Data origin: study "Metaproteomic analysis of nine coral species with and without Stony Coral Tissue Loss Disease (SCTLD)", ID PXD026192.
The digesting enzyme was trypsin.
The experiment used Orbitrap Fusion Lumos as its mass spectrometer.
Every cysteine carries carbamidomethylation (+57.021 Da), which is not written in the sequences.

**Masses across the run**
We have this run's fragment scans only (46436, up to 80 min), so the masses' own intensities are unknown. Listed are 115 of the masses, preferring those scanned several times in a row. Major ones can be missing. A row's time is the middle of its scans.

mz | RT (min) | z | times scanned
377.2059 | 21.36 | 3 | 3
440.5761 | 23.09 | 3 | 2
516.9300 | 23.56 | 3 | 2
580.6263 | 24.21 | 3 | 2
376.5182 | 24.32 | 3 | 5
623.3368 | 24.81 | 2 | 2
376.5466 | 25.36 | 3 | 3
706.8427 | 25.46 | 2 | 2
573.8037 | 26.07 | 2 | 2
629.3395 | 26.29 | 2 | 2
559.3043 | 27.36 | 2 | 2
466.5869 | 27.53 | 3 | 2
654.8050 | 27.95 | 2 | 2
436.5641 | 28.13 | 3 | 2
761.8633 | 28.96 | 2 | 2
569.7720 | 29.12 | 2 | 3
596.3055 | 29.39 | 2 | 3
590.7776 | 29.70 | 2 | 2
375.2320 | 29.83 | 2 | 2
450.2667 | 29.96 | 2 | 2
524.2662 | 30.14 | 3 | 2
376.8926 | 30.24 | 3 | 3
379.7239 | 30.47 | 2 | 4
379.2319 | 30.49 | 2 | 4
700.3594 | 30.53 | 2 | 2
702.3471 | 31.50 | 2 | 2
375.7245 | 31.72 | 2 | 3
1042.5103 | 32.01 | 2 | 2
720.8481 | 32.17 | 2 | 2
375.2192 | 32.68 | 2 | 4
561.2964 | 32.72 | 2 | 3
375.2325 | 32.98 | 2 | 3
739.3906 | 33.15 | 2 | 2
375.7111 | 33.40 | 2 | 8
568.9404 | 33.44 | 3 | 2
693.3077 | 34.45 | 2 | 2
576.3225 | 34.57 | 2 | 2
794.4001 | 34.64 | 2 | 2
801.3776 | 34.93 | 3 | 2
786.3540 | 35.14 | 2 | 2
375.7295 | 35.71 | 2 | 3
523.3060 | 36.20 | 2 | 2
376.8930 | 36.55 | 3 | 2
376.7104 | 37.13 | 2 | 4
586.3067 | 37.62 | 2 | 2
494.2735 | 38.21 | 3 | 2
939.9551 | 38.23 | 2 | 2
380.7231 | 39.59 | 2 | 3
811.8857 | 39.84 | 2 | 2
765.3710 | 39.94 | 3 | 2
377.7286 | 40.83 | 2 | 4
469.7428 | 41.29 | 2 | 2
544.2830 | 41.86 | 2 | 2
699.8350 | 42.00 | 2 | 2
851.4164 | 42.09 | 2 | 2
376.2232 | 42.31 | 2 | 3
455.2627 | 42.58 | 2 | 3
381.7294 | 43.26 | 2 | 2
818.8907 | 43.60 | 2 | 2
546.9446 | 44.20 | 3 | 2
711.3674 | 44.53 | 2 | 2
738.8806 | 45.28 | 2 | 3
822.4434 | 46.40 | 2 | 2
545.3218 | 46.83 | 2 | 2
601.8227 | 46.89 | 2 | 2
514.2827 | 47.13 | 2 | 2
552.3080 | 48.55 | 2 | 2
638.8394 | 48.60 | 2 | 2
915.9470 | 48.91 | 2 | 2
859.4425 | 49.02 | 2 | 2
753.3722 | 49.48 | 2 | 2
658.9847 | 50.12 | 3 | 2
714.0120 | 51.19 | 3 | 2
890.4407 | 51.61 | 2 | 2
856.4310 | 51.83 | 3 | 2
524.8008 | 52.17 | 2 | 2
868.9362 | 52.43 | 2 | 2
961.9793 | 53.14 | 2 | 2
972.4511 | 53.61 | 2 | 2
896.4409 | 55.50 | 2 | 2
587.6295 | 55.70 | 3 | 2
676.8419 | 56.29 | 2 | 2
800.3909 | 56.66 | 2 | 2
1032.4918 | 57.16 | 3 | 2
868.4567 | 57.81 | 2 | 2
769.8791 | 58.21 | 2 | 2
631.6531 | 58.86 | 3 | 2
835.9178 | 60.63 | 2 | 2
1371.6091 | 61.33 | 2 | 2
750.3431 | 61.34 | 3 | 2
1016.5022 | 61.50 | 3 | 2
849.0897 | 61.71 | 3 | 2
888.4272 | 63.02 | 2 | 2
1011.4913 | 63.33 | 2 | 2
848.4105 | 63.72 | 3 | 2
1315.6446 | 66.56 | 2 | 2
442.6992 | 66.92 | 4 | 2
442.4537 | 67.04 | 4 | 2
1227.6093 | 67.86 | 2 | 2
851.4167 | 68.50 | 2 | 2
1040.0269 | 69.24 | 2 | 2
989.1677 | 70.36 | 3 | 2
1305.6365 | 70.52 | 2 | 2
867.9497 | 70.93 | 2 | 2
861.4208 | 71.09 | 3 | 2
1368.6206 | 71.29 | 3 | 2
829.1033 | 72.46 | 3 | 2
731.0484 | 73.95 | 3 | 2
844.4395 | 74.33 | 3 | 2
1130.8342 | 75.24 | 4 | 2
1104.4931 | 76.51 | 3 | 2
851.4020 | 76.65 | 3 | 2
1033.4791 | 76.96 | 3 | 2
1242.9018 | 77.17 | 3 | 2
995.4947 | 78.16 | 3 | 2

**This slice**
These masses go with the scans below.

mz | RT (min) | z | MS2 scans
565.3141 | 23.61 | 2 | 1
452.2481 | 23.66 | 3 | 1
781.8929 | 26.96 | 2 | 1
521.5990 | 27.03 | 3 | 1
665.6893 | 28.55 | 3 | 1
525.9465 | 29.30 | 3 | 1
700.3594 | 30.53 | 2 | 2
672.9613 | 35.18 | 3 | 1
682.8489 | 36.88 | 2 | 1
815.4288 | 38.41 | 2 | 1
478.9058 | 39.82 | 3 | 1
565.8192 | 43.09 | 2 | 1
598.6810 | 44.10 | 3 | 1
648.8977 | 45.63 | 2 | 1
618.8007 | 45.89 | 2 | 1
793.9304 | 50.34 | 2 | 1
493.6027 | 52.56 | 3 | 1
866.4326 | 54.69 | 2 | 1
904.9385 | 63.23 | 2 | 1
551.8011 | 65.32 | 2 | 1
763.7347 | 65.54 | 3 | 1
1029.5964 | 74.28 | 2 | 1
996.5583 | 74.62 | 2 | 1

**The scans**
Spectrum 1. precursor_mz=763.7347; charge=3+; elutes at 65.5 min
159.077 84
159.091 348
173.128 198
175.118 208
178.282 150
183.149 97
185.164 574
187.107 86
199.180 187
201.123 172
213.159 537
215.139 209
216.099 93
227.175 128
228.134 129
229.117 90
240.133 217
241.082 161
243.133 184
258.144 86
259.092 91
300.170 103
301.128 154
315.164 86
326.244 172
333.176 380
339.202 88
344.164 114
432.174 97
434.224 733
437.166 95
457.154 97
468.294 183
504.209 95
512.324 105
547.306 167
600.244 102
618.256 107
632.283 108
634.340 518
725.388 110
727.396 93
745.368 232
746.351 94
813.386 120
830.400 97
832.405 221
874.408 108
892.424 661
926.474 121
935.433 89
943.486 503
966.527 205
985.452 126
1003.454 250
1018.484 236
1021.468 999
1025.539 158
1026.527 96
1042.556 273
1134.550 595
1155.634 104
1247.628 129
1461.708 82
Proposed sequence: no reliable match

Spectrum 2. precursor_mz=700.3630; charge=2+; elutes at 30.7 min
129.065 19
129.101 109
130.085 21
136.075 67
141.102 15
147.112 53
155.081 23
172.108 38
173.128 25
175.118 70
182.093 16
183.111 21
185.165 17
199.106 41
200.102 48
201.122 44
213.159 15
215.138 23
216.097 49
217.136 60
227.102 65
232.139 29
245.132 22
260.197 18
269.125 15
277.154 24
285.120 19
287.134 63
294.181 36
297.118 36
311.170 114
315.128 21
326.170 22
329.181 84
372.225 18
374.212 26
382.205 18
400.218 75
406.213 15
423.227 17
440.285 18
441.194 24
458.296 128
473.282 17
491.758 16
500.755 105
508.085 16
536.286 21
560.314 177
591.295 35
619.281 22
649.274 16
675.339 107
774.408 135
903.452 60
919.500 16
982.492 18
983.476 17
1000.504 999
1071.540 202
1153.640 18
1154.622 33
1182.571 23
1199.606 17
Proposed sequence: LSQAPEVDTVANR (very high)
Fragment annotation:
129.065 19 unknown
129.101 109 unknown
130.085 21 unknown
136.075 67 unknown
141.102 15 unknown
147.112 53 unknown
155.081 23 unknown
172.108 38 QA-CO internal
173.128 25 a2
175.118 70 y1
182.093 16 unknown
183.111 21 b2-H2O
185.165 17 unknown
199.106 41 PE-CO internal
200.102 48 QA internal
201.122 44 b2
213.159 15 unknown
215.138 23 unknown
216.097 49 SQ internal
217.136 60 unknown
227.102 65 PE internal
232.139 29 unknown
245.132 22 unknown
260.197 18 unknown
269.125 15 SQA-H2O internal
277.154 24 unknown
285.120 19 unknown
287.134 63 SQA internal
294.181 36 unknown
297.118 36 unknown
311.170 114 b3-H2O
315.128 21 unknown
326.170 22 PEV internal
329.181 84 b3
372.225 18 a4
374.212 26 unknown
382.205 18 b4-H2O
400.218 75 b4
406.213 15 unknown
423.227 17 unknown
440.285 18 unknown
441.194 24 PEVD internal
458.296 128 unknown
473.282 17 unknown
491.758 16 unknown
500.755 105 y9++
508.085 16 unknown
536.286 21 unknown
560.314 177 y5
591.295 35 y11-H2O++
619.281 22 unknown
649.274 16 unknown
675.339 107 y6
774.408 135 y7
903.452 60 y8
919.500 16 unknown
982.492 18 y9-H2O
983.476 17 y9-NH3
1000.504 999 y9
1071.540 202 y10
1153.640 18 unknown
1154.622 33 unknown
1182.571 23 y11-NH3
1199.606 17 y11

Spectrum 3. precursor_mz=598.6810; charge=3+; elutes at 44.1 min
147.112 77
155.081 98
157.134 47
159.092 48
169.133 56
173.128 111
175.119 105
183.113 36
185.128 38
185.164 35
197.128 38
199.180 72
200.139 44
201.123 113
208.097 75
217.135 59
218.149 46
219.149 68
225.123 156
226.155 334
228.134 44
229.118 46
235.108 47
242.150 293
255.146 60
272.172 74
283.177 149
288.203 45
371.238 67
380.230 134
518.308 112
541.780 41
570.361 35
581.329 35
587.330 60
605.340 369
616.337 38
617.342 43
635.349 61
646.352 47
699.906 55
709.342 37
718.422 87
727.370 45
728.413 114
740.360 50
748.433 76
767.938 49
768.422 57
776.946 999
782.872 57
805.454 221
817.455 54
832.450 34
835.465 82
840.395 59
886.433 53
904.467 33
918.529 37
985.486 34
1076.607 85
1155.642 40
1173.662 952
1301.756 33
Proposed sequence: none found

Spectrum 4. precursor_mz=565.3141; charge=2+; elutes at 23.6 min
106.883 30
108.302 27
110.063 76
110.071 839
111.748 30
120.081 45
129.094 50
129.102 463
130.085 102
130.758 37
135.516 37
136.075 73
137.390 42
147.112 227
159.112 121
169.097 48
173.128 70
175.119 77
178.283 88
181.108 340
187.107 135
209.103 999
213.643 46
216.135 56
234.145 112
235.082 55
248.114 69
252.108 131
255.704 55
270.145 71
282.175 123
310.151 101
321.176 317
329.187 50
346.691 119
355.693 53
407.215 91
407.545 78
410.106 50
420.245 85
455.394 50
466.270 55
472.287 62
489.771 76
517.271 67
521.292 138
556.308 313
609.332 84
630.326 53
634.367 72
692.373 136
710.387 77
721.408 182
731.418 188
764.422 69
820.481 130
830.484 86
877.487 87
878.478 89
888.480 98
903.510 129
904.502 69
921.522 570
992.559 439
Proposed sequence: HATVSLTVSSK (very high)
Fragment annotation:
106.883 30 unknown
108.302 27 unknown
110.063 76 unknown
110.071 839 imm. H
111.748 30 unknown
120.081 45 unknown
129.094 50 unknown
129.102 463 y1-H2O
130.085 102 y1-NH3
130.758 37 unknown
135.516 37 unknown
136.075 73 unknown
137.390 42 unknown
147.112 227 y1
159.112 121 VS-CO internal
169.097 48 VS-H2O internal
173.128 70 unknown
175.119 77 unknown
178.283 88 unknown
181.108 340 a2
187.107 135 VS internal
209.103 999 b2
213.643 46 unknown
216.135 56 y2-H2O
234.145 112 y2
235.082 55 unknown
248.114 69 unknown
252.108 131 unknown
255.704 55 unknown
270.145 71 unknown
282.175 123 unknown
310.151 101 b3
321.176 317 y3
329.187 50 unknown
346.691 119 b7-H2O++
355.693 53 b7++
407.215 91 unknown
407.545 78 unknown
410.106 50 unknown
420.245 85 y4
455.394 50 unknown
466.270 55 unknown
472.287 62 unknown
489.771 76 unknown
517.271 67 unknown
521.292 138 y5
556.308 313 parent-H2O++
609.332 84 b6
630.326 53 unknown
634.367 72 unknown
692.373 136 b7-H2O
710.387 77 b7
721.408 182 y7
731.418 188 unknown
764.422 69 unknown
820.481 130 y8
830.484 86 unknown
877.487 87 unknown
878.478 89 b9-H2O
888.480 98 unknown
903.510 129 y9-H2O
904.502 69 y9-NH3
921.522 570 y9
992.559 439 y10

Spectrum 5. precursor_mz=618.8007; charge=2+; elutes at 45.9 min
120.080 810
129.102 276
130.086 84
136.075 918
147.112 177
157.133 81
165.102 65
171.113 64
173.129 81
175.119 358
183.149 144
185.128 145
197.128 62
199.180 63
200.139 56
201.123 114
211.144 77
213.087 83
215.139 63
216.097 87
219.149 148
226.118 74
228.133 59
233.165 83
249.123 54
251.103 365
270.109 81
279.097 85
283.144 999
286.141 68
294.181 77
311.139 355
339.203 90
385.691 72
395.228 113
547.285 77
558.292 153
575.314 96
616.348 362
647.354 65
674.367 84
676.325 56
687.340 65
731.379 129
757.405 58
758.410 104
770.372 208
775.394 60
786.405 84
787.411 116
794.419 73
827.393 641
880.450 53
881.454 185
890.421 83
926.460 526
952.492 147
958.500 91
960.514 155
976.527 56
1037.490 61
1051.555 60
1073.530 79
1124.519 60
Proposed sequence: YFVGPDYTFK (very high)
Fragment annotation:
120.080 810 imm. F
129.102 276 y1-H2O
130.086 84 y1-NH3
136.075 918 imm. Y
147.112 177 y1
157.133 81 unknown
165.102 65 unknown
171.113 64 unknown
173.129 81 unknown
175.119 358 unknown
183.149 144 unknown
185.128 145 unknown
197.128 62 unknown
199.180 63 unknown
200.139 56 unknown
201.123 114 unknown
211.144 77 unknown
213.087 83 PD internal
215.139 63 unknown
216.097 87 unknown
219.149 148 unknown
226.118 74 unknown
228.133 59 unknown
233.165 83 unknown
249.123 54 TF internal
251.103 365 DY-CO internal
270.109 81 GPD internal
279.097 85 DY internal
283.144 999 a2
286.141 68 unknown
294.181 77 y2
311.139 355 b2
339.203 90 unknown
385.691 72 y6++
395.228 113 y3
547.285 77 unknown
558.292 153 y4
575.314 96 unknown
616.348 362 unknown
647.354 65 unknown
674.367 84 unknown
676.325 56 unknown
687.340 65 unknown
731.379 129 unknown
757.405 58 unknown
758.410 104 unknown
770.372 208 y6
775.394 60 unknown
786.405 84 unknown
787.411 116 unknown
794.419 73 unknown
827.393 641 y7
880.450 53 unknown
881.454 185 unknown
890.421 83 unknown
926.460 526 y8
952.492 147 unknown
958.500 91 unknown
960.514 155 unknown
976.527 56 unknown
1037.490 61 unknown
1051.555 60 unknown
1073.530 79 y9
1124.519 60 unknown

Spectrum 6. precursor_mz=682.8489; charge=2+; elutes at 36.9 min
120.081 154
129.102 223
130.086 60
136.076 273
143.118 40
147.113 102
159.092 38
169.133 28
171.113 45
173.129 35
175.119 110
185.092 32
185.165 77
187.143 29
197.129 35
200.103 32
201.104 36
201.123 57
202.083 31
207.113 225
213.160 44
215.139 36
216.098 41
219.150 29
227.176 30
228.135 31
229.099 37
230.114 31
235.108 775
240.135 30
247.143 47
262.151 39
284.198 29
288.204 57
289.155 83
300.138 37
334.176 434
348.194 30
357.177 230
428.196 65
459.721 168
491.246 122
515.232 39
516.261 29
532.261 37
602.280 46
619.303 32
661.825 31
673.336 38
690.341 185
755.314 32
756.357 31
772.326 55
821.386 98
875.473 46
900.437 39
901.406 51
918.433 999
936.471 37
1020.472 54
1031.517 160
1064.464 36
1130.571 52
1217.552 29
Proposed sequence: YAVLPMAQSQEK (very high)
Fragment annotation:
120.081 154 unknown
129.102 223 y1-H2O
130.086 60 y1-NH3
136.076 273 imm. Y
143.118 40 AV-CO internal
147.113 102 y1
159.092 38 unknown
169.133 28 unknown
171.113 45 AV internal
173.129 35 unknown
175.119 110 unknown
185.092 32 unknown
185.165 77 VL-CO internal
187.143 29 unknown
197.129 35 unknown
200.103 32 AQ internal
201.104 36 PM-CO internal
201.123 57 unknown
202.083 31 unknown
207.113 225 a2
213.160 44 VL internal
215.139 36 unknown
216.098 41 QS internal
219.150 29 unknown
227.176 30 unknown
228.135 31 unknown
229.099 37 PM internal
230.114 31 unknown
235.108 775 b2
240.135 30 unknown
247.143 47 unknown
262.151 39 unknown
284.198 29 AVL internal
288.204 57 unknown
289.155 83 unknown
300.138 37 PMA internal
334.176 434 b3
348.194 30 unknown
357.177 230 unknown
428.196 65 PMAQ internal
459.721 168 y8++
491.246 122 y4
515.232 39 unknown
516.261 29 y9++
532.261 37 unknown
602.280 46 y5-NH3
619.303 32 y5
661.825 31 unknown
673.336 38 unknown
690.341 185 y6
755.314 32 unknown
756.357 31 unknown
772.326 55 unknown
821.386 98 y7
875.473 46 unknown
900.437 39 unknown
901.406 51 y8-NH3
918.433 999 y8
936.471 37 unknown
1020.472 54 unknown
1031.517 160 y9
1064.464 36 unknown
1130.571 52 unknown
1217.552 29 unknown

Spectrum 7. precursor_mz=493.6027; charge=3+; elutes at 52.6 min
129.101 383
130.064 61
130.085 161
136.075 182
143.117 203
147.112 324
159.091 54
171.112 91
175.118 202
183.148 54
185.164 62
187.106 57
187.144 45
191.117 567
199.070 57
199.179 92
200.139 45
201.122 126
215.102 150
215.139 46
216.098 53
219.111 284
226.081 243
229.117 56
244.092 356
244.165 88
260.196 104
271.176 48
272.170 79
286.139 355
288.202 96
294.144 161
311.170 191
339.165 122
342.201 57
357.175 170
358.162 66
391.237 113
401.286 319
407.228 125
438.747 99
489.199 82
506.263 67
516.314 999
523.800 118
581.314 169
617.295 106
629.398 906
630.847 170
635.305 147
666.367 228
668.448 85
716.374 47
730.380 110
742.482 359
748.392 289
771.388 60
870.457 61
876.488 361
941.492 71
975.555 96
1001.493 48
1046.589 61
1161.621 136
Proposed sequence: FAVDAVKLEDMIK (very high)
Fragment annotation:
129.101 383 y1-H2O
130.064 61 unknown
130.085 161 y1-NH3
136.075 182 unknown
143.117 203 unknown
147.112 324 y1
159.091 54 unknown
171.112 91 unknown
175.118 202 unknown
183.148 54 unknown
185.164 62 unknown
187.106 57 unknown
187.144 45 unknown
191.117 567 a2
199.070 57 unknown
199.179 92 unknown
200.139 45 unknown
201.122 126 unknown
215.102 150 unknown
215.139 46 unknown
216.098 53 unknown
219.111 284 b2
226.081 243 unknown
229.117 56 unknown
244.092 356 unknown
244.165 88 unknown
260.196 104 y2
271.176 48 unknown
272.170 79 unknown
286.139 355 AVD internal
288.202 96 unknown
294.144 161 unknown
311.170 191 unknown
339.165 122 unknown
342.201 57 unknown
357.175 170 AVDA internal
358.162 66 LED internal
391.237 113 y3
401.286 319 unknown
407.228 125 unknown
438.747 99 y7++
489.199 82 LEDM internal
506.263 67 y4
516.314 999 unknown
523.800 118 y9++
581.314 169 y10++
617.295 106 y5-H2O
629.398 906 unknown
630.847 170 y11++
635.305 147 y5
666.367 228 y12++
668.448 85 unknown
716.374 47 unknown
730.380 110 y6-H2O
742.482 359 unknown
748.392 289 y6
771.388 60 unknown
870.457 61 unknown
876.488 361 y7
941.492 71 unknown
975.555 96 y8
1001.493 48 unknown
1046.589 61 y9
1161.621 136 y10

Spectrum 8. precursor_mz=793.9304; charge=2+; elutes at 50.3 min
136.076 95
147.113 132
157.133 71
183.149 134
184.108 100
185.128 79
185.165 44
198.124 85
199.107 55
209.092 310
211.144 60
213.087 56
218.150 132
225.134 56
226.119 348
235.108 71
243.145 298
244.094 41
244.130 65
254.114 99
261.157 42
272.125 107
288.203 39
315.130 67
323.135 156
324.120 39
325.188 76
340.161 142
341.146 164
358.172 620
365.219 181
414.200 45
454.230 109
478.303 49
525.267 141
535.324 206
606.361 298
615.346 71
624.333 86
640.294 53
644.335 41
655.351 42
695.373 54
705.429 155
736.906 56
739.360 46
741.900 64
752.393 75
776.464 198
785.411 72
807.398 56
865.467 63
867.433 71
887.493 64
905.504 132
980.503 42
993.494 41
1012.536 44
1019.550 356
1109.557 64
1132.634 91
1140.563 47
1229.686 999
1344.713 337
Proposed sequence: NKDPINEAVAGLFAK (very high)
Fragment annotation:
136.076 95 unknown
147.113 132 y1
157.133 71 unknown
183.149 134 PI-CO internal
184.108 100 unknown
185.128 79 unknown
185.165 44 unknown
198.124 85 unknown
199.107 55 unknown
209.092 310 unknown
211.144 60 PI internal
213.087 56 DP internal
218.150 132 y2
225.134 56 b2-H2O
226.119 348 b2-NH3
235.108 71 unknown
243.145 298 b2
244.094 41 NE internal
244.130 65 KD internal
254.114 99 unknown
261.157 42 LF internal
272.125 107 unknown
288.203 39 unknown
315.130 67 NEA internal
323.135 156 unknown
324.120 39 unknown
325.188 76 PIN internal
340.161 142 b3-H2O
341.146 164 b3-NH3
358.172 620 b3
365.219 181 y3
414.200 45 NEAV internal
454.230 109 PINE internal
478.303 49 y4
525.267 141 PINEA internal
535.324 206 y5
606.361 298 y6
615.346 71 y12++
624.333 86 PINEAV internal
640.294 53 unknown
644.335 41 unknown
655.351 42 unknown
695.373 54 unknown
705.429 155 y7
736.906 56 y14++
739.360 46 unknown
741.900 64 unknown
752.393 75 unknown
776.464 198 y8
785.411 72 parent-NH3++
807.398 56 unknown
865.467 63 unknown
867.433 71 unknown
887.493 64 y9-H2O
905.504 132 y9
980.503 42 unknown
993.494 41 unknown
1012.536 44 unknown
1019.550 356 y10
1109.557 64 b11
1132.634 91 y11
1140.563 47 unknown
1229.686 999 y12
1344.713 337 y13

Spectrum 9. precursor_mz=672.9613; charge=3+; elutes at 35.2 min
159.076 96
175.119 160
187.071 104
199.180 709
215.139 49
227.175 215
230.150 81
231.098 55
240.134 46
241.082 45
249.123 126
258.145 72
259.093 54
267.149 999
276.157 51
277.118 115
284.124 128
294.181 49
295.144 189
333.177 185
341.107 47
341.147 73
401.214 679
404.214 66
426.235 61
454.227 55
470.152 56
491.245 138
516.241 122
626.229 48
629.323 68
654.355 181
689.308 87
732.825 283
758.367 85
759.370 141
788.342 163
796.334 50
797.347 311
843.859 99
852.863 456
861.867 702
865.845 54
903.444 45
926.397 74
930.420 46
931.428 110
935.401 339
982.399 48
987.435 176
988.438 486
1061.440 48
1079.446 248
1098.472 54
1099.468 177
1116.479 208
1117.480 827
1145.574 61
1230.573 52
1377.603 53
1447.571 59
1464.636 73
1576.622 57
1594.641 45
Proposed sequence: not identified

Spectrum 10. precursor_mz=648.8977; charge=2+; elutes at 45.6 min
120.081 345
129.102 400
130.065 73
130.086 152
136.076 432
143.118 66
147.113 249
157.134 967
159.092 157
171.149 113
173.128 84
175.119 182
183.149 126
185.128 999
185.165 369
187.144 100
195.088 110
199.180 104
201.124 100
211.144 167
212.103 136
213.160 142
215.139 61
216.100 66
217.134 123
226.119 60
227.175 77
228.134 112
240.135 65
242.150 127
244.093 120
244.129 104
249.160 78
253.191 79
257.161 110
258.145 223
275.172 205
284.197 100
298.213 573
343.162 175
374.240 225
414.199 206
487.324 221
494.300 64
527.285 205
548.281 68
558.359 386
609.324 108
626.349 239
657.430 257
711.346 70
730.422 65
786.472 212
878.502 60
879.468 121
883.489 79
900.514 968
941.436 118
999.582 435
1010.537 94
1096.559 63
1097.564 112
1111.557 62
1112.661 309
Proposed sequence: AILVNEVALVQK (low); or AILVNEVAIVQK (low)
The I/L forms fit the peaks equally well.
Fragment annotation for the leading candidate:
120.081 345 unknown
129.102 400 y1-H2O
130.065 73 unknown
130.086 152 y1-NH3
136.076 432 unknown
143.118 66 unknown
147.113 249 y1
157.134 967 a2
159.092 157 unknown
171.149 113 unknown
173.128 84 unknown
175.119 182 unknown
183.149 126 unknown
185.128 999 b2
185.165 369 LV-CO internal
187.144 100 unknown
195.088 110 unknown
199.180 104 IL-CO internal
201.124 100 unknown
211.144 167 unknown
212.103 136 unknown
213.160 142 LV internal
215.139 61 unknown
216.100 66 NE-CO internal
217.134 123 unknown
226.119 60 unknown
227.175 77 IL internal
228.134 112 VQ internal
240.135 65 unknown
242.150 127 unknown
244.093 120 NE internal
244.129 104 unknown
249.160 78 unknown
253.191 79 unknown
257.161 110 y2-H2O
258.145 223 y2-NH3
275.172 205 y2
284.197 100 VAL internal
298.213 573 b3
343.162 175 VNE internal
374.240 225 y3
414.199 206 NEVA internal
487.324 221 y4
494.300 64 b5-NH3
527.285 205 unknown
548.281 68 unknown
558.359 386 y5
609.324 108 unknown
626.349 239 unknown
657.430 257 y6
711.346 70 unknown
730.422 65 unknown
786.472 212 y7
878.502 60 unknown
879.468 121 unknown
883.489 79 y8-NH3
900.514 968 y8
941.436 118 unknown
999.582 435 y9
1010.537 94 unknown
1096.559 63 unknown
1097.564 112 unknown
1111.557 62 unknown
1112.661 309 y10

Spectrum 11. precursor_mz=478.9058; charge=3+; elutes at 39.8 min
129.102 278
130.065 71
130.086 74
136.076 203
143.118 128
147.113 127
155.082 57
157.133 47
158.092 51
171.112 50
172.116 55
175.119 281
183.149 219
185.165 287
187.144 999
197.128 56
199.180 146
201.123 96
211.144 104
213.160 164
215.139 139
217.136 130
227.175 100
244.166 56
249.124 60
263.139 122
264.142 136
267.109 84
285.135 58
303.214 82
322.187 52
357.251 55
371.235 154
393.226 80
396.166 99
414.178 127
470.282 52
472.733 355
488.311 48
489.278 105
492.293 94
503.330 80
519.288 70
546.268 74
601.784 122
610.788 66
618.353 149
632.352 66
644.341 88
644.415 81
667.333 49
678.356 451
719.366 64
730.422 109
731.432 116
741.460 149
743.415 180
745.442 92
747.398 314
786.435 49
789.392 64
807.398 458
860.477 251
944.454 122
Proposed sequence: TIEFHEGEVAFR (very high)
Fragment annotation:
129.102 278 unknown
130.065 71 unknown
130.086 74 unknown
136.076 203 unknown
143.118 128 unknown
147.113 127 unknown
155.082 57 unknown
157.133 47 unknown
158.092 51 y1-NH3
171.112 50 unknown
172.116 55 unknown
175.119 281 y1
183.149 219 unknown
185.165 287 unknown
187.144 999 a2
197.128 56 b2-H2O
199.180 146 unknown
201.123 96 unknown
211.144 104 unknown
213.160 164 unknown
215.139 139 b2
217.136 130 unknown
227.175 100 unknown
244.166 56 unknown
249.124 60 unknown
263.139 122 unknown
264.142 136 unknown
267.109 84 unknown
285.135 58 unknown
303.214 82 unknown
322.187 52 y2
357.251 55 unknown
371.235 154 unknown
393.226 80 y3
396.166 99 EFH-H2O internal
414.178 127 EFH internal
470.282 52 unknown
472.733 355 y8++
488.311 48 unknown
489.278 105 unknown
492.293 94 y4
503.330 80 unknown
519.288 70 unknown
546.268 74 y9++
601.784 122 y10-H2O++
610.788 66 y10++
618.353 149 unknown
632.352 66 unknown
644.341 88 unknown
644.415 81 unknown
667.333 49 y11++
678.356 451 y6
719.366 64 unknown
730.422 109 unknown
731.432 116 unknown
741.460 149 unknown
743.415 180 unknown
745.442 92 unknown
747.398 314 unknown
786.435 49 unknown
789.392 64 y7-H2O
807.398 458 y7
860.477 251 unknown
944.454 122 y8

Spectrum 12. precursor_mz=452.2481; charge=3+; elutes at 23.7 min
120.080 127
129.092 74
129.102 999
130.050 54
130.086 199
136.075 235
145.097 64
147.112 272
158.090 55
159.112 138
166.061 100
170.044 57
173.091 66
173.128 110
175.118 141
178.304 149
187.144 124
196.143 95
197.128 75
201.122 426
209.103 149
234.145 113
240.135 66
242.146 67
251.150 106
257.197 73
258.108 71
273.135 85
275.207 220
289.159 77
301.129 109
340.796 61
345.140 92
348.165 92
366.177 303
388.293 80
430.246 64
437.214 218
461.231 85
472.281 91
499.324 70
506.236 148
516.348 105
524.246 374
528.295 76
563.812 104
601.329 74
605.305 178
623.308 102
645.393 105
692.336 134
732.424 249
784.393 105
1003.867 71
Proposed sequence: DIHASVSEQIKK (very high)
Fragment annotation:
120.080 127 unknown
129.092 74 unknown
129.102 999 y1-H2O
130.050 54 unknown
130.086 199 y1-NH3
136.075 235 unknown
145.097 64 unknown
147.112 272 y1
158.090 55 unknown
159.112 138 unknown
166.061 100 unknown
170.044 57 unknown
173.091 66 unknown
173.128 110 unknown
175.118 141 unknown
178.304 149 unknown
187.144 124 unknown
196.143 95 unknown
197.128 75 unknown
201.122 426 a2
209.103 149 HA internal
234.145 113 unknown
240.135 66 unknown
242.146 67 unknown
251.150 106 IH internal
257.197 73 y2-H2O
258.108 71 EQ internal
273.135 85 unknown
275.207 220 y2
289.159 77 unknown
301.129 109 unknown
340.796 61 unknown
345.140 92 SEQ internal
348.165 92 b3-H2O
366.177 303 b3
388.293 80 y3
430.246 64 unknown
437.214 218 b4
461.231 85 unknown
472.281 91 unknown
499.324 70 y4-NH3
506.236 148 b5-H2O
516.348 105 y4
524.246 374 b5
528.295 76 unknown
563.812 104 y10++
601.329 74 unknown
605.305 178 b6-H2O
623.308 102 b6
645.393 105 y5
692.336 134 b7-H2O
732.424 249 y6
784.393 105 unknown
1003.867 71 unknown

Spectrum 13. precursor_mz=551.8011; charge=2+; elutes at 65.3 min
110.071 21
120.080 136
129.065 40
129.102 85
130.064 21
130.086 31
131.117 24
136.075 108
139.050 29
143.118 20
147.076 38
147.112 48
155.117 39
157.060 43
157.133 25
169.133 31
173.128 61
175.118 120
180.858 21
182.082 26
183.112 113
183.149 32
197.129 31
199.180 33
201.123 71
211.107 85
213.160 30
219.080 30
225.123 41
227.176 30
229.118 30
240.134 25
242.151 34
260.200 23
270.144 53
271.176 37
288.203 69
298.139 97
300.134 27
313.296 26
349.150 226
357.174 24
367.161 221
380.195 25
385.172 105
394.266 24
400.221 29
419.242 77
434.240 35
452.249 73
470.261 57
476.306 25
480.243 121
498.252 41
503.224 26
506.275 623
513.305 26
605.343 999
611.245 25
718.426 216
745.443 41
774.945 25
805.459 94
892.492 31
Proposed sequence: (pyro)-QVSSIVSMLR (very high)
Fragment annotation:
110.071 21 unknown
120.080 136 unknown
129.065 40 unknown
129.102 85 unknown
130.064 21 unknown
130.086 31 unknown
131.117 24 unknown
136.075 108 unknown
139.050 29 unknown
143.118 20 unknown
147.076 38 unknown
147.112 48 unknown
155.117 39 unknown
157.060 43 unknown
157.133 25 unknown
169.133 31 unknown
173.128 61 SI-CO internal
175.118 120 y1
180.858 21 unknown
182.082 26 unknown
183.112 113 a2
183.149 32 unknown
197.129 31 unknown
199.180 33 unknown
201.123 71 SI internal
211.107 85 b2
213.160 30 IV internal
219.080 30 SM internal
225.123 41 unknown
227.176 30 unknown
229.118 30 unknown
240.134 25 unknown
242.151 34 unknown
260.200 23 unknown
270.144 53 a3
271.176 37 y2-NH3
288.203 69 y2
298.139 97 b3
300.134 27 unknown
313.296 26 unknown
349.150 226 unknown
357.174 24 a4
367.161 221 b4-H2O
380.195 25 unknown
385.172 105 b4
394.266 24 unknown
400.221 29 unknown
419.242 77 y3
434.240 35 unknown
452.249 73 unknown
470.261 57 a5
476.306 25 unknown
480.243 121 b5-H2O
498.252 41 b5
503.224 26 unknown
506.275 623 y4
513.305 26 unknown
605.343 999 y5
611.245 25 unknown
718.426 216 y6
745.443 41 unknown
774.945 25 unknown
805.459 94 y7
892.492 31 y8

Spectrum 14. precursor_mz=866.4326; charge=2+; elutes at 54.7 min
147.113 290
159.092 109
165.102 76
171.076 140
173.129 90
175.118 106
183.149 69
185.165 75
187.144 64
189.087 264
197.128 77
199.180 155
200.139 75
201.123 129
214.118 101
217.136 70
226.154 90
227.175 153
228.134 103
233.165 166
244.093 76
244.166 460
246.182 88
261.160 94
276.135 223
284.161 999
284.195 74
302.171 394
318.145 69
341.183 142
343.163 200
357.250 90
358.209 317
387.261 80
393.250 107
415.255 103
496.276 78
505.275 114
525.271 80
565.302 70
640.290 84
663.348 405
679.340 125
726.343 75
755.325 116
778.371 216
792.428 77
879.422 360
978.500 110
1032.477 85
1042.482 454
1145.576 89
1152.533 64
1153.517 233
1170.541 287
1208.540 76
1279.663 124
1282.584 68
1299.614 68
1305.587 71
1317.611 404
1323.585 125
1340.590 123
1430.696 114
Proposed sequence: TSLLFQYTDGTFNPK (very high)
Fragment annotation:
147.113 290 y1
159.092 109 unknown
165.102 76 unknown
171.076 140 b2-H2O
173.129 90 SL-CO internal
175.118 106 unknown
183.149 69 unknown
185.165 75 unknown
187.144 64 unknown
189.087 264 b2
197.128 77 unknown
199.180 155 LL-CO internal
200.139 75 unknown
201.123 129 SL internal
214.118 101 unknown
217.136 70 unknown
226.154 90 y2-H2O
227.175 153 LL internal
228.134 103 unknown
233.165 166 LF-CO internal
244.093 76 unknown
244.166 460 y2
246.182 88 unknown
261.160 94 LF internal
276.135 223 FQ internal
284.161 999 b3-H2O
284.195 74 unknown
302.171 394 b3
318.145 69 unknown
341.183 142 y3-NH3
343.163 200 unknown
357.250 90 unknown
358.209 317 y3
387.261 80 a4
393.250 107 unknown
415.255 103 b4
496.276 78 unknown
505.275 114 y4
525.271 80 unknown
565.302 70 unknown
640.290 84 unknown
663.348 405 y6
679.340 125 unknown
726.343 75 unknown
755.325 116 unknown
778.371 216 y7
792.428 77 unknown
879.422 360 y8
978.500 110 unknown
1032.477 85 unknown
1042.482 454 y9
1145.576 89 unknown
1152.533 64 y10-H2O
1153.517 233 y10-NH3
1170.541 287 y10
1208.540 76 unknown
1279.663 124 unknown
1282.584 68 unknown
1299.614 68 y11-H2O
1305.587 71 unknown
1317.611 404 y11
1323.585 125 unknown
1340.590 123 unknown
1430.696 114 y12

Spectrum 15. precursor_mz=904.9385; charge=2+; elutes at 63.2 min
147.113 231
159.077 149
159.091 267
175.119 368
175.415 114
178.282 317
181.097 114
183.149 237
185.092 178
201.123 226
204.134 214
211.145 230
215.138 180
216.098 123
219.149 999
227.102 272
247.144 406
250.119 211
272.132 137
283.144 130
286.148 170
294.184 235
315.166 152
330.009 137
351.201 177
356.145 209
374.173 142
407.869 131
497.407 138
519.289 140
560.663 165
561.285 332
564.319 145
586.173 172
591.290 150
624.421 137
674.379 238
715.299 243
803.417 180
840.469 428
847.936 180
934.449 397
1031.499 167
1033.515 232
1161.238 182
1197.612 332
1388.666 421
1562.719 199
Proposed sequence: FVSSPEEVMEIIDEGK (very high)
Fragment annotation:
147.113 231 y1
159.077 149 unknown
159.091 267 unknown
175.119 368 unknown
175.415 114 unknown
178.282 317 unknown
181.097 114 unknown
183.149 237 unknown
185.092 178 unknown
201.123 226 unknown
204.134 214 y2
211.145 230 unknown
215.138 180 unknown
216.098 123 unknown
219.149 999 a2
227.102 272 unknown
247.144 406 b2
250.119 211 unknown
272.132 137 unknown
283.144 130 unknown
286.148 170 unknown
294.184 235 unknown
315.166 152 y3-H2O
330.009 137 unknown
351.201 177 unknown
356.145 209 PEE internal
374.173 142 MEI internal
407.869 131 unknown
497.407 138 unknown
519.289 140 unknown
560.663 165 unknown
561.285 332 y5
564.319 145 unknown
586.173 172 unknown
591.290 150 unknown
624.421 137 unknown
674.379 238 y6
715.299 243 PEEVME internal
803.417 180 y7
840.469 428 unknown
847.936 180 unknown
934.449 397 y8
1031.499 167 unknown
1033.515 232 y9
1161.238 182 unknown
1197.612 332 unknown
1388.666 421 y12
1562.719 199 y14

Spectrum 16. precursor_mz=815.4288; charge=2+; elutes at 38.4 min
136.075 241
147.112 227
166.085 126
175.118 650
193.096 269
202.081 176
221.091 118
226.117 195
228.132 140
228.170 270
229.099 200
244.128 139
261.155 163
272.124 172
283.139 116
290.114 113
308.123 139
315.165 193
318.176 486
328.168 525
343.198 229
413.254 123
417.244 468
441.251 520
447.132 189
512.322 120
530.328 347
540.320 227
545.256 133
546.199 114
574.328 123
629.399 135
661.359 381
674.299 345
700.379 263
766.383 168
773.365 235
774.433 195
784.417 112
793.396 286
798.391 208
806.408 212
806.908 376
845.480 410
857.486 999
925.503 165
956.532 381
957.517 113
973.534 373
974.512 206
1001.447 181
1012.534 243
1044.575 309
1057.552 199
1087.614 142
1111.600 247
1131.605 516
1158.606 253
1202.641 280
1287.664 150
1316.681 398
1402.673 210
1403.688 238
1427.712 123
Proposed sequence: unidentified

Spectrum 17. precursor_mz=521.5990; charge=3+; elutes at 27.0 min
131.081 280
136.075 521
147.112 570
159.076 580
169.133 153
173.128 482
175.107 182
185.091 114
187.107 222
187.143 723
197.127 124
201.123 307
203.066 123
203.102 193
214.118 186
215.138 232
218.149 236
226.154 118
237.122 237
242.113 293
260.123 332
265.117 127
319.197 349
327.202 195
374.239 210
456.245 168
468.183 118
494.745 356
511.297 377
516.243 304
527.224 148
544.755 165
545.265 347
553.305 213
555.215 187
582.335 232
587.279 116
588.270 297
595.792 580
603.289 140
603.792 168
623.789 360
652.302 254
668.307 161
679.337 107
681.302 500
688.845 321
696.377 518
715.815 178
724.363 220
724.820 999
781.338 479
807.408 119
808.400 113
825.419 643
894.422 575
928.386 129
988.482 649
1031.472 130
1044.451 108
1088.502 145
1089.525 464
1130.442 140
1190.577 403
Proposed sequence: TGTITTYENAHNLK (very high)
Fragment annotation:
131.081 280 a2
136.075 521 imm. Y
147.112 570 y1
159.076 580 b2
169.133 153 unknown
173.128 482 unknown
175.107 182 TT-CO internal
185.091 114 TT-H2O internal
187.107 222 unknown
187.143 723 TI-CO internal
197.127 124 TI-H2O internal
201.123 307 unknown
203.066 123 unknown
203.102 193 TT internal
214.118 186 unknown
215.138 232 TI internal
218.149 236 unknown
226.154 118 unknown
237.122 237 TY-CO internal
242.113 293 b3-H2O
260.123 332 b3
265.117 127 TY internal
319.197 349 unknown
327.202 195 unknown
374.239 210 y3
456.245 168 b5-H2O
468.183 118 unknown
494.745 356 y8++
511.297 377 y4
516.243 304 unknown
527.224 148 unknown
544.755 165 unknown
545.265 347 y9++
553.305 213 unknown
555.215 187 unknown
582.335 232 y5
587.279 116 y10-NH3++
588.270 297 unknown
595.792 580 y10++
603.289 140 unknown
603.792 168 unknown
623.789 360 unknown
652.302 254 b12++
668.307 161 unknown
679.337 107 unknown
681.302 500 unknown
688.845 321 unknown
696.377 518 y6
715.815 178 unknown
724.363 220 unknown
724.820 999 unknown
781.338 479 unknown
807.408 119 y7-H2O
808.400 113 y7-NH3
825.419 643 y7
894.422 575 unknown
928.386 129 unknown
988.482 649 y8
1031.472 130 unknown
1044.451 108 unknown
1088.502 145 unknown
1089.525 464 y9
1130.442 140 unknown
1190.577 403 y10

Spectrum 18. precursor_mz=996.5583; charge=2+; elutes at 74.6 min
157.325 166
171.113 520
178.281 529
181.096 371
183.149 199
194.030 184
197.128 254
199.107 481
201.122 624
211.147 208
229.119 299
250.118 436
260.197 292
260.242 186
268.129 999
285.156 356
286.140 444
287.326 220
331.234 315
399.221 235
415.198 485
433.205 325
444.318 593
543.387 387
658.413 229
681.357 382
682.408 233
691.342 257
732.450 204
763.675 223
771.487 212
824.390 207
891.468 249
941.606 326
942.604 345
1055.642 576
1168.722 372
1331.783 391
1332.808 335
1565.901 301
Proposed sequence: DLPTSFYLNGLIDVLAIK (very high)
Fragment annotation:
157.325 166 unknown
171.113 520 unknown
178.281 529 unknown
181.096 371 unknown
183.149 199 unknown
194.030 184 unknown
197.128 254 unknown
199.107 481 unknown
201.122 624 a2
211.147 208 unknown
229.119 299 b2
250.118 436 unknown
260.197 292 y2
260.242 186 unknown
268.129 999 PTS-H2O internal
285.156 356 LNG internal
286.140 444 PTS internal
287.326 220 unknown
331.234 315 y3
399.221 235 LPTS internal
415.198 485 unknown
433.205 325 PTSF internal
444.318 593 y4
543.387 387 y5
658.413 229 y6
681.357 382 unknown
682.408 233 unknown
691.342 257 unknown
732.450 204 unknown
763.675 223 unknown
771.487 212 y7
824.390 207 b7
891.468 249 unknown
941.606 326 y9
942.604 345 y9 isotope
1055.642 576 y10
1168.722 372 y11
1331.783 391 y12
1332.808 335 unknown
1565.901 301 y14

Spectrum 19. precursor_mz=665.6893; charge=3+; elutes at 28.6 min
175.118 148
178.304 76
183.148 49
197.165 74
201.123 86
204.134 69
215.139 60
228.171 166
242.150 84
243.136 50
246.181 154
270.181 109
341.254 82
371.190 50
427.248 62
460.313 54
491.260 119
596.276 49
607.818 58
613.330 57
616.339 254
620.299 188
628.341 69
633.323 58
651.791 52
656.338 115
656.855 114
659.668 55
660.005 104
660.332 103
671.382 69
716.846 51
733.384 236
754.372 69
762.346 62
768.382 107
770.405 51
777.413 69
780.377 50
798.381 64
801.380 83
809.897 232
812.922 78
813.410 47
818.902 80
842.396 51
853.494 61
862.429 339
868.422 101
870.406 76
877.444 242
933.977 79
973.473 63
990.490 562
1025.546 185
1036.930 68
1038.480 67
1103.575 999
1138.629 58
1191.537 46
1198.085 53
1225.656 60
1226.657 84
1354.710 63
Proposed sequence: KLEAAQESIGDHQQTIVK (very high)
Fragment annotation:
175.118 148 unknown
178.304 76 unknown
183.148 49 unknown
197.165 74 unknown
201.123 86 unknown
204.134 69 unknown
215.139 60 unknown
228.171 166 y2-H2O
242.150 84 unknown
243.136 50 unknown
246.181 154 y2
270.181 109 unknown
341.254 82 y3-H2O
371.190 50 unknown
427.248 62 y7++
460.313 54 y4
491.260 119 unknown
596.276 49 unknown
607.818 58 unknown
613.330 57 y11++
616.339 254 unknown
620.299 188 unknown
628.341 69 unknown
633.323 58 unknown
651.791 52 unknown
656.338 115 unknown
656.855 114 unknown
659.668 55 unknown
660.005 104 parent-NH3+++
660.332 103 unknown
671.382 69 unknown
716.846 51 unknown
733.384 236 unknown
754.372 69 unknown
762.346 62 unknown
768.382 107 b14++
770.405 51 b7
777.413 69 y14++
780.377 50 unknown
798.381 64 unknown
801.380 83 unknown
809.897 232 b15-H2O++
812.922 78 y15++
813.410 47 unknown
818.902 80 b15++
842.396 51 unknown
853.494 61 y7
862.429 339 unknown
868.422 101 y16-H2O++
870.406 76 unknown
877.444 242 y16++
933.977 79 y17++
973.473 63 unknown
990.490 562 unknown
1025.546 185 y9
1036.930 68 unknown
1038.480 67 unknown
1103.575 999 unknown
1138.629 58 y10
1191.537 46 unknown
1198.085 53 unknown
1225.656 60 y11
1226.657 84 y11 isotope
1354.710 63 y12

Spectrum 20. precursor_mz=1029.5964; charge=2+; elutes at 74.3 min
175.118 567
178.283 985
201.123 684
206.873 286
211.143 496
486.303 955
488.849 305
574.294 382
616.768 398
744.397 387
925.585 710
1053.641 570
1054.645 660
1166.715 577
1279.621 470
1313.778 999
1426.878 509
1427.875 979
Proposed sequence: MSEGLLLFIQGLGLVPTLR with an M+1 precursor (high)
Fragment annotation:
175.118 567 y1
178.283 985 unknown
201.123 684 unknown
206.873 286 unknown
211.143 496 unknown
486.303 955 y4
488.849 305 unknown
574.294 382 unknown
616.768 398 unknown
744.397 387 b7
925.585 710 y9
1053.641 570 y10
1054.645 660 y10 isotope
1166.715 577 y11
1279.621 470 unknown
1313.778 999 y12
1426.878 509 y13
1427.875 979 y13 isotope

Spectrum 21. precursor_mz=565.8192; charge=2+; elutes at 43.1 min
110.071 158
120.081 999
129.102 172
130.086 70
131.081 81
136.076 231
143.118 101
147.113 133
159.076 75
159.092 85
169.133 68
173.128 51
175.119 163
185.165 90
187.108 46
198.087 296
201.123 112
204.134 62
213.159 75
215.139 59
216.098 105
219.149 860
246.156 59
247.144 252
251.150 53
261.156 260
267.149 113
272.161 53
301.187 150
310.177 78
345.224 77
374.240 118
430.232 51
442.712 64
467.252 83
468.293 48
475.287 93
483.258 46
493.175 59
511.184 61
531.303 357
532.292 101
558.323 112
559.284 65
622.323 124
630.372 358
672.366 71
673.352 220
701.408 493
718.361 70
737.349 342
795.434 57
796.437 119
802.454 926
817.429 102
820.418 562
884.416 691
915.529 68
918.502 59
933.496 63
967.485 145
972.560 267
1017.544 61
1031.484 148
Proposed sequence: ASGLTAVWVAR (very high)
Fragment annotation:
110.071 158 unknown
120.081 999 unknown
129.102 172 unknown
130.086 70 unknown
131.081 81 a2
136.076 231 unknown
143.118 101 unknown
147.113 133 unknown
159.076 75 b2
159.092 85 imm. W
169.133 68 unknown
173.128 51 unknown
175.119 163 y1
185.165 90 unknown
187.108 46 unknown
198.087 296 b3-H2O
201.123 112 unknown
204.134 62 unknown
213.159 75 unknown
215.139 59 unknown
216.098 105 b3
219.149 860 unknown
246.156 59 y2
247.144 252 unknown
251.150 53 unknown
261.156 260 unknown
267.149 113 unknown
272.161 53 GLT internal
301.187 150 unknown
310.177 78 unknown
345.224 77 y3
374.240 118 unknown
430.232 51 b5
442.712 64 unknown
467.252 83 unknown
468.293 48 unknown
475.287 93 unknown
483.258 46 b6-H2O
493.175 59 unknown
511.184 61 unknown
531.303 357 y4
532.292 101 unknown
558.323 112 unknown
559.284 65 unknown
622.323 124 unknown
630.372 358 y5
672.366 71 unknown
673.352 220 unknown
701.408 493 y6
718.361 70 unknown
737.349 342 unknown
795.434 57 unknown
796.437 119 unknown
802.454 926 y7
817.429 102 unknown
820.418 562 unknown
884.416 691 unknown
915.529 68 unknown
918.502 59 unknown
933.496 63 unknown
967.485 145 unknown
972.560 267 y9
1017.544 61 unknown
1031.484 148 unknown

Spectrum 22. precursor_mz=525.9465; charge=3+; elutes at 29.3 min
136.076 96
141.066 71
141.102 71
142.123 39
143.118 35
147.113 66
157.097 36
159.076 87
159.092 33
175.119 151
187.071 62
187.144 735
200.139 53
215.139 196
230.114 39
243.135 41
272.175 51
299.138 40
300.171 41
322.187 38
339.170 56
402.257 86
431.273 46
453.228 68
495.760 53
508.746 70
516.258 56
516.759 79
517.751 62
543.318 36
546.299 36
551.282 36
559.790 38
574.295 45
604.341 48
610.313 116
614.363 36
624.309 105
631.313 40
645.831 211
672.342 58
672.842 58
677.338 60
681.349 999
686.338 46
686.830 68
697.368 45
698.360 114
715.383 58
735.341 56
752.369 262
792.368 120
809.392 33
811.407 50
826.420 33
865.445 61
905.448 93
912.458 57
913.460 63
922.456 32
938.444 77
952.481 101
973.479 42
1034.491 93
Proposed sequence: TIAATQFQPTDARR (very high)
Fragment annotation:
136.076 96 unknown
141.066 71 unknown
141.102 71 unknown
142.123 39 unknown
143.118 35 unknown
147.113 66 unknown
157.097 36 unknown
159.076 87 DA-CO internal
159.092 33 unknown
175.119 151 y1
187.071 62 DA internal
187.144 735 a2
200.139 53 unknown
215.139 196 b2
230.114 39 TQ internal
243.135 41 unknown
272.175 51 unknown
299.138 40 unknown
300.171 41 unknown
322.187 38 unknown
339.170 56 unknown
402.257 86 y3
431.273 46 unknown
453.228 68 unknown
495.760 53 y8++
508.746 70 unknown
516.258 56 unknown
516.759 79 unknown
517.751 62 unknown
543.318 36 unknown
546.299 36 unknown
551.282 36 unknown
559.790 38 y9++
574.295 45 unknown
604.341 48 unknown
610.313 116 y10++
614.363 36 unknown
624.309 105 unknown
631.313 40 unknown
645.831 211 y11++
672.342 58 y12-H2O++
672.842 58 y12-NH3++
677.338 60 unknown
681.349 999 y12++
686.338 46 unknown
686.830 68 unknown
697.368 45 y6-H2O
698.360 114 y6-NH3
715.383 58 y6
735.341 56 unknown
752.369 262 unknown
792.368 120 unknown
809.392 33 unknown
811.407 50 unknown
826.420 33 y7-NH3
865.445 61 unknown
905.448 93 unknown
912.458 57 unknown
913.460 63 unknown
922.456 32 unknown
938.444 77 unknown
952.481 101 unknown
973.479 42 y8-NH3
1034.491 93 unknown

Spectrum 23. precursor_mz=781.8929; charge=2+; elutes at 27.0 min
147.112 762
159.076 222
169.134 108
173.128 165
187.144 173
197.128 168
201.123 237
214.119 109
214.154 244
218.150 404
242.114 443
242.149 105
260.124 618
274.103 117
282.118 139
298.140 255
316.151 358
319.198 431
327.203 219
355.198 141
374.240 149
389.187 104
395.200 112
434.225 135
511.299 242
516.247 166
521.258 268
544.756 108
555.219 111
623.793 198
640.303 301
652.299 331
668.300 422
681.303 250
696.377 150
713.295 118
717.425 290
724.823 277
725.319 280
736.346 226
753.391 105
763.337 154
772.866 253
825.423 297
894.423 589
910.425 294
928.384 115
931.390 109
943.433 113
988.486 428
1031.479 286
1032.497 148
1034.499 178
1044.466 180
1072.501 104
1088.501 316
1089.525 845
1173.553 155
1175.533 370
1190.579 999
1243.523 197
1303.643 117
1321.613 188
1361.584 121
The same neutral mass as scan 17, at another charge and at about the same time. Shared peaks include that scan's y1, y3, y4, y6, y7, y8, y9 and y10.
Proposed sequence: TGTITTYENAHNLK (very high)
Fragment annotation:
147.112 762 y1
159.076 222 b2
169.134 108 unknown
173.128 165 unknown
187.144 173 unknown
197.128 168 unknown
201.123 237 unknown
214.119 109 unknown
214.154 244 unknown
218.150 404 unknown
242.114 443 b3-H2O
242.149 105 unknown
260.124 618 b3
274.103 117 unknown
282.118 139 unknown
298.140 255 unknown
316.151 358 unknown
319.198 431 unknown
327.203 219 unknown
355.198 141 b4-H2O
374.240 149 y3
389.187 104 unknown
395.200 112 unknown
434.225 135 unknown
511.299 242 y4
516.247 166 unknown
521.258 268 unknown
544.756 108 unknown
555.219 111 unknown
623.793 198 unknown
640.303 301 unknown
652.299 331 b12++
668.300 422 unknown
681.303 250 unknown
696.377 150 y6
713.295 118 unknown
717.425 290 unknown
724.823 277 unknown
725.319 280 unknown
736.346 226 unknown
753.391 105 unknown
763.337 154 unknown
772.866 253 unknown
825.423 297 y7
894.423 589 unknown
910.425 294 unknown
928.384 115 unknown
931.390 109 unknown
943.433 113 unknown
988.486 428 y8
1031.479 286 unknown
1032.497 148 unknown
1034.499 178 unknown
1044.466 180 unknown
1072.501 104 y9-NH3
1088.501 316 unknown
1089.525 845 y9
1173.553 155 y10-NH3
1175.533 370 unknown
1190.579 999 y10
1243.523 197 unknown
1303.643 117 unknown
1321.613 188 unknown
1361.584 121 unknown

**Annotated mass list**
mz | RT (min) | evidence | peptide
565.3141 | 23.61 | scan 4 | HATVSLTVSSK
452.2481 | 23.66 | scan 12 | DIHASVSEQIKK
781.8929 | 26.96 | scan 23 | TGTITTYENAHNLK
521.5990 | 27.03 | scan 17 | TGTITTYENAHNLK
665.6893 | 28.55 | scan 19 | KLEAAQESIGDHQQTIVK
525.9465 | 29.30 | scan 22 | TIAATQFQPTDARR
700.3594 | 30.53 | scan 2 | LSQAPEVDTVANR
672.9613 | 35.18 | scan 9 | not assigned
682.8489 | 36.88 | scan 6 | YAVLPMAQSQEK
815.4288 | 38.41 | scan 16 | not assigned
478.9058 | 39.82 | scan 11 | TIEFHEGEVAFR
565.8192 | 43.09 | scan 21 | ASGLTAVWVAR
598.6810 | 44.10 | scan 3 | not assigned
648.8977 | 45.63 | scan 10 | AILVNEVALVQK (I or L uncertain)
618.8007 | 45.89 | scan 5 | YFVGPDYTFK
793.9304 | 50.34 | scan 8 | NKDPINEAVAGLFAK
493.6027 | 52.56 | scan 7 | FAVDAVKLEDMIK
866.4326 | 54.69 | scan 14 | TSLLFQYTDGTFNPK
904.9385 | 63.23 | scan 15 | FVSSPEEVMEIIDEGK
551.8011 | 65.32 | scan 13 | (pyro)-QVSSIVSMLR
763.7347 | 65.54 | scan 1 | not assigned
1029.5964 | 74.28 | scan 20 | MSEGLLLFIQGLGLVPTLR with an M+1 precursor
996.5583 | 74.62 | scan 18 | DLPTSFYLNGLIDVLAIK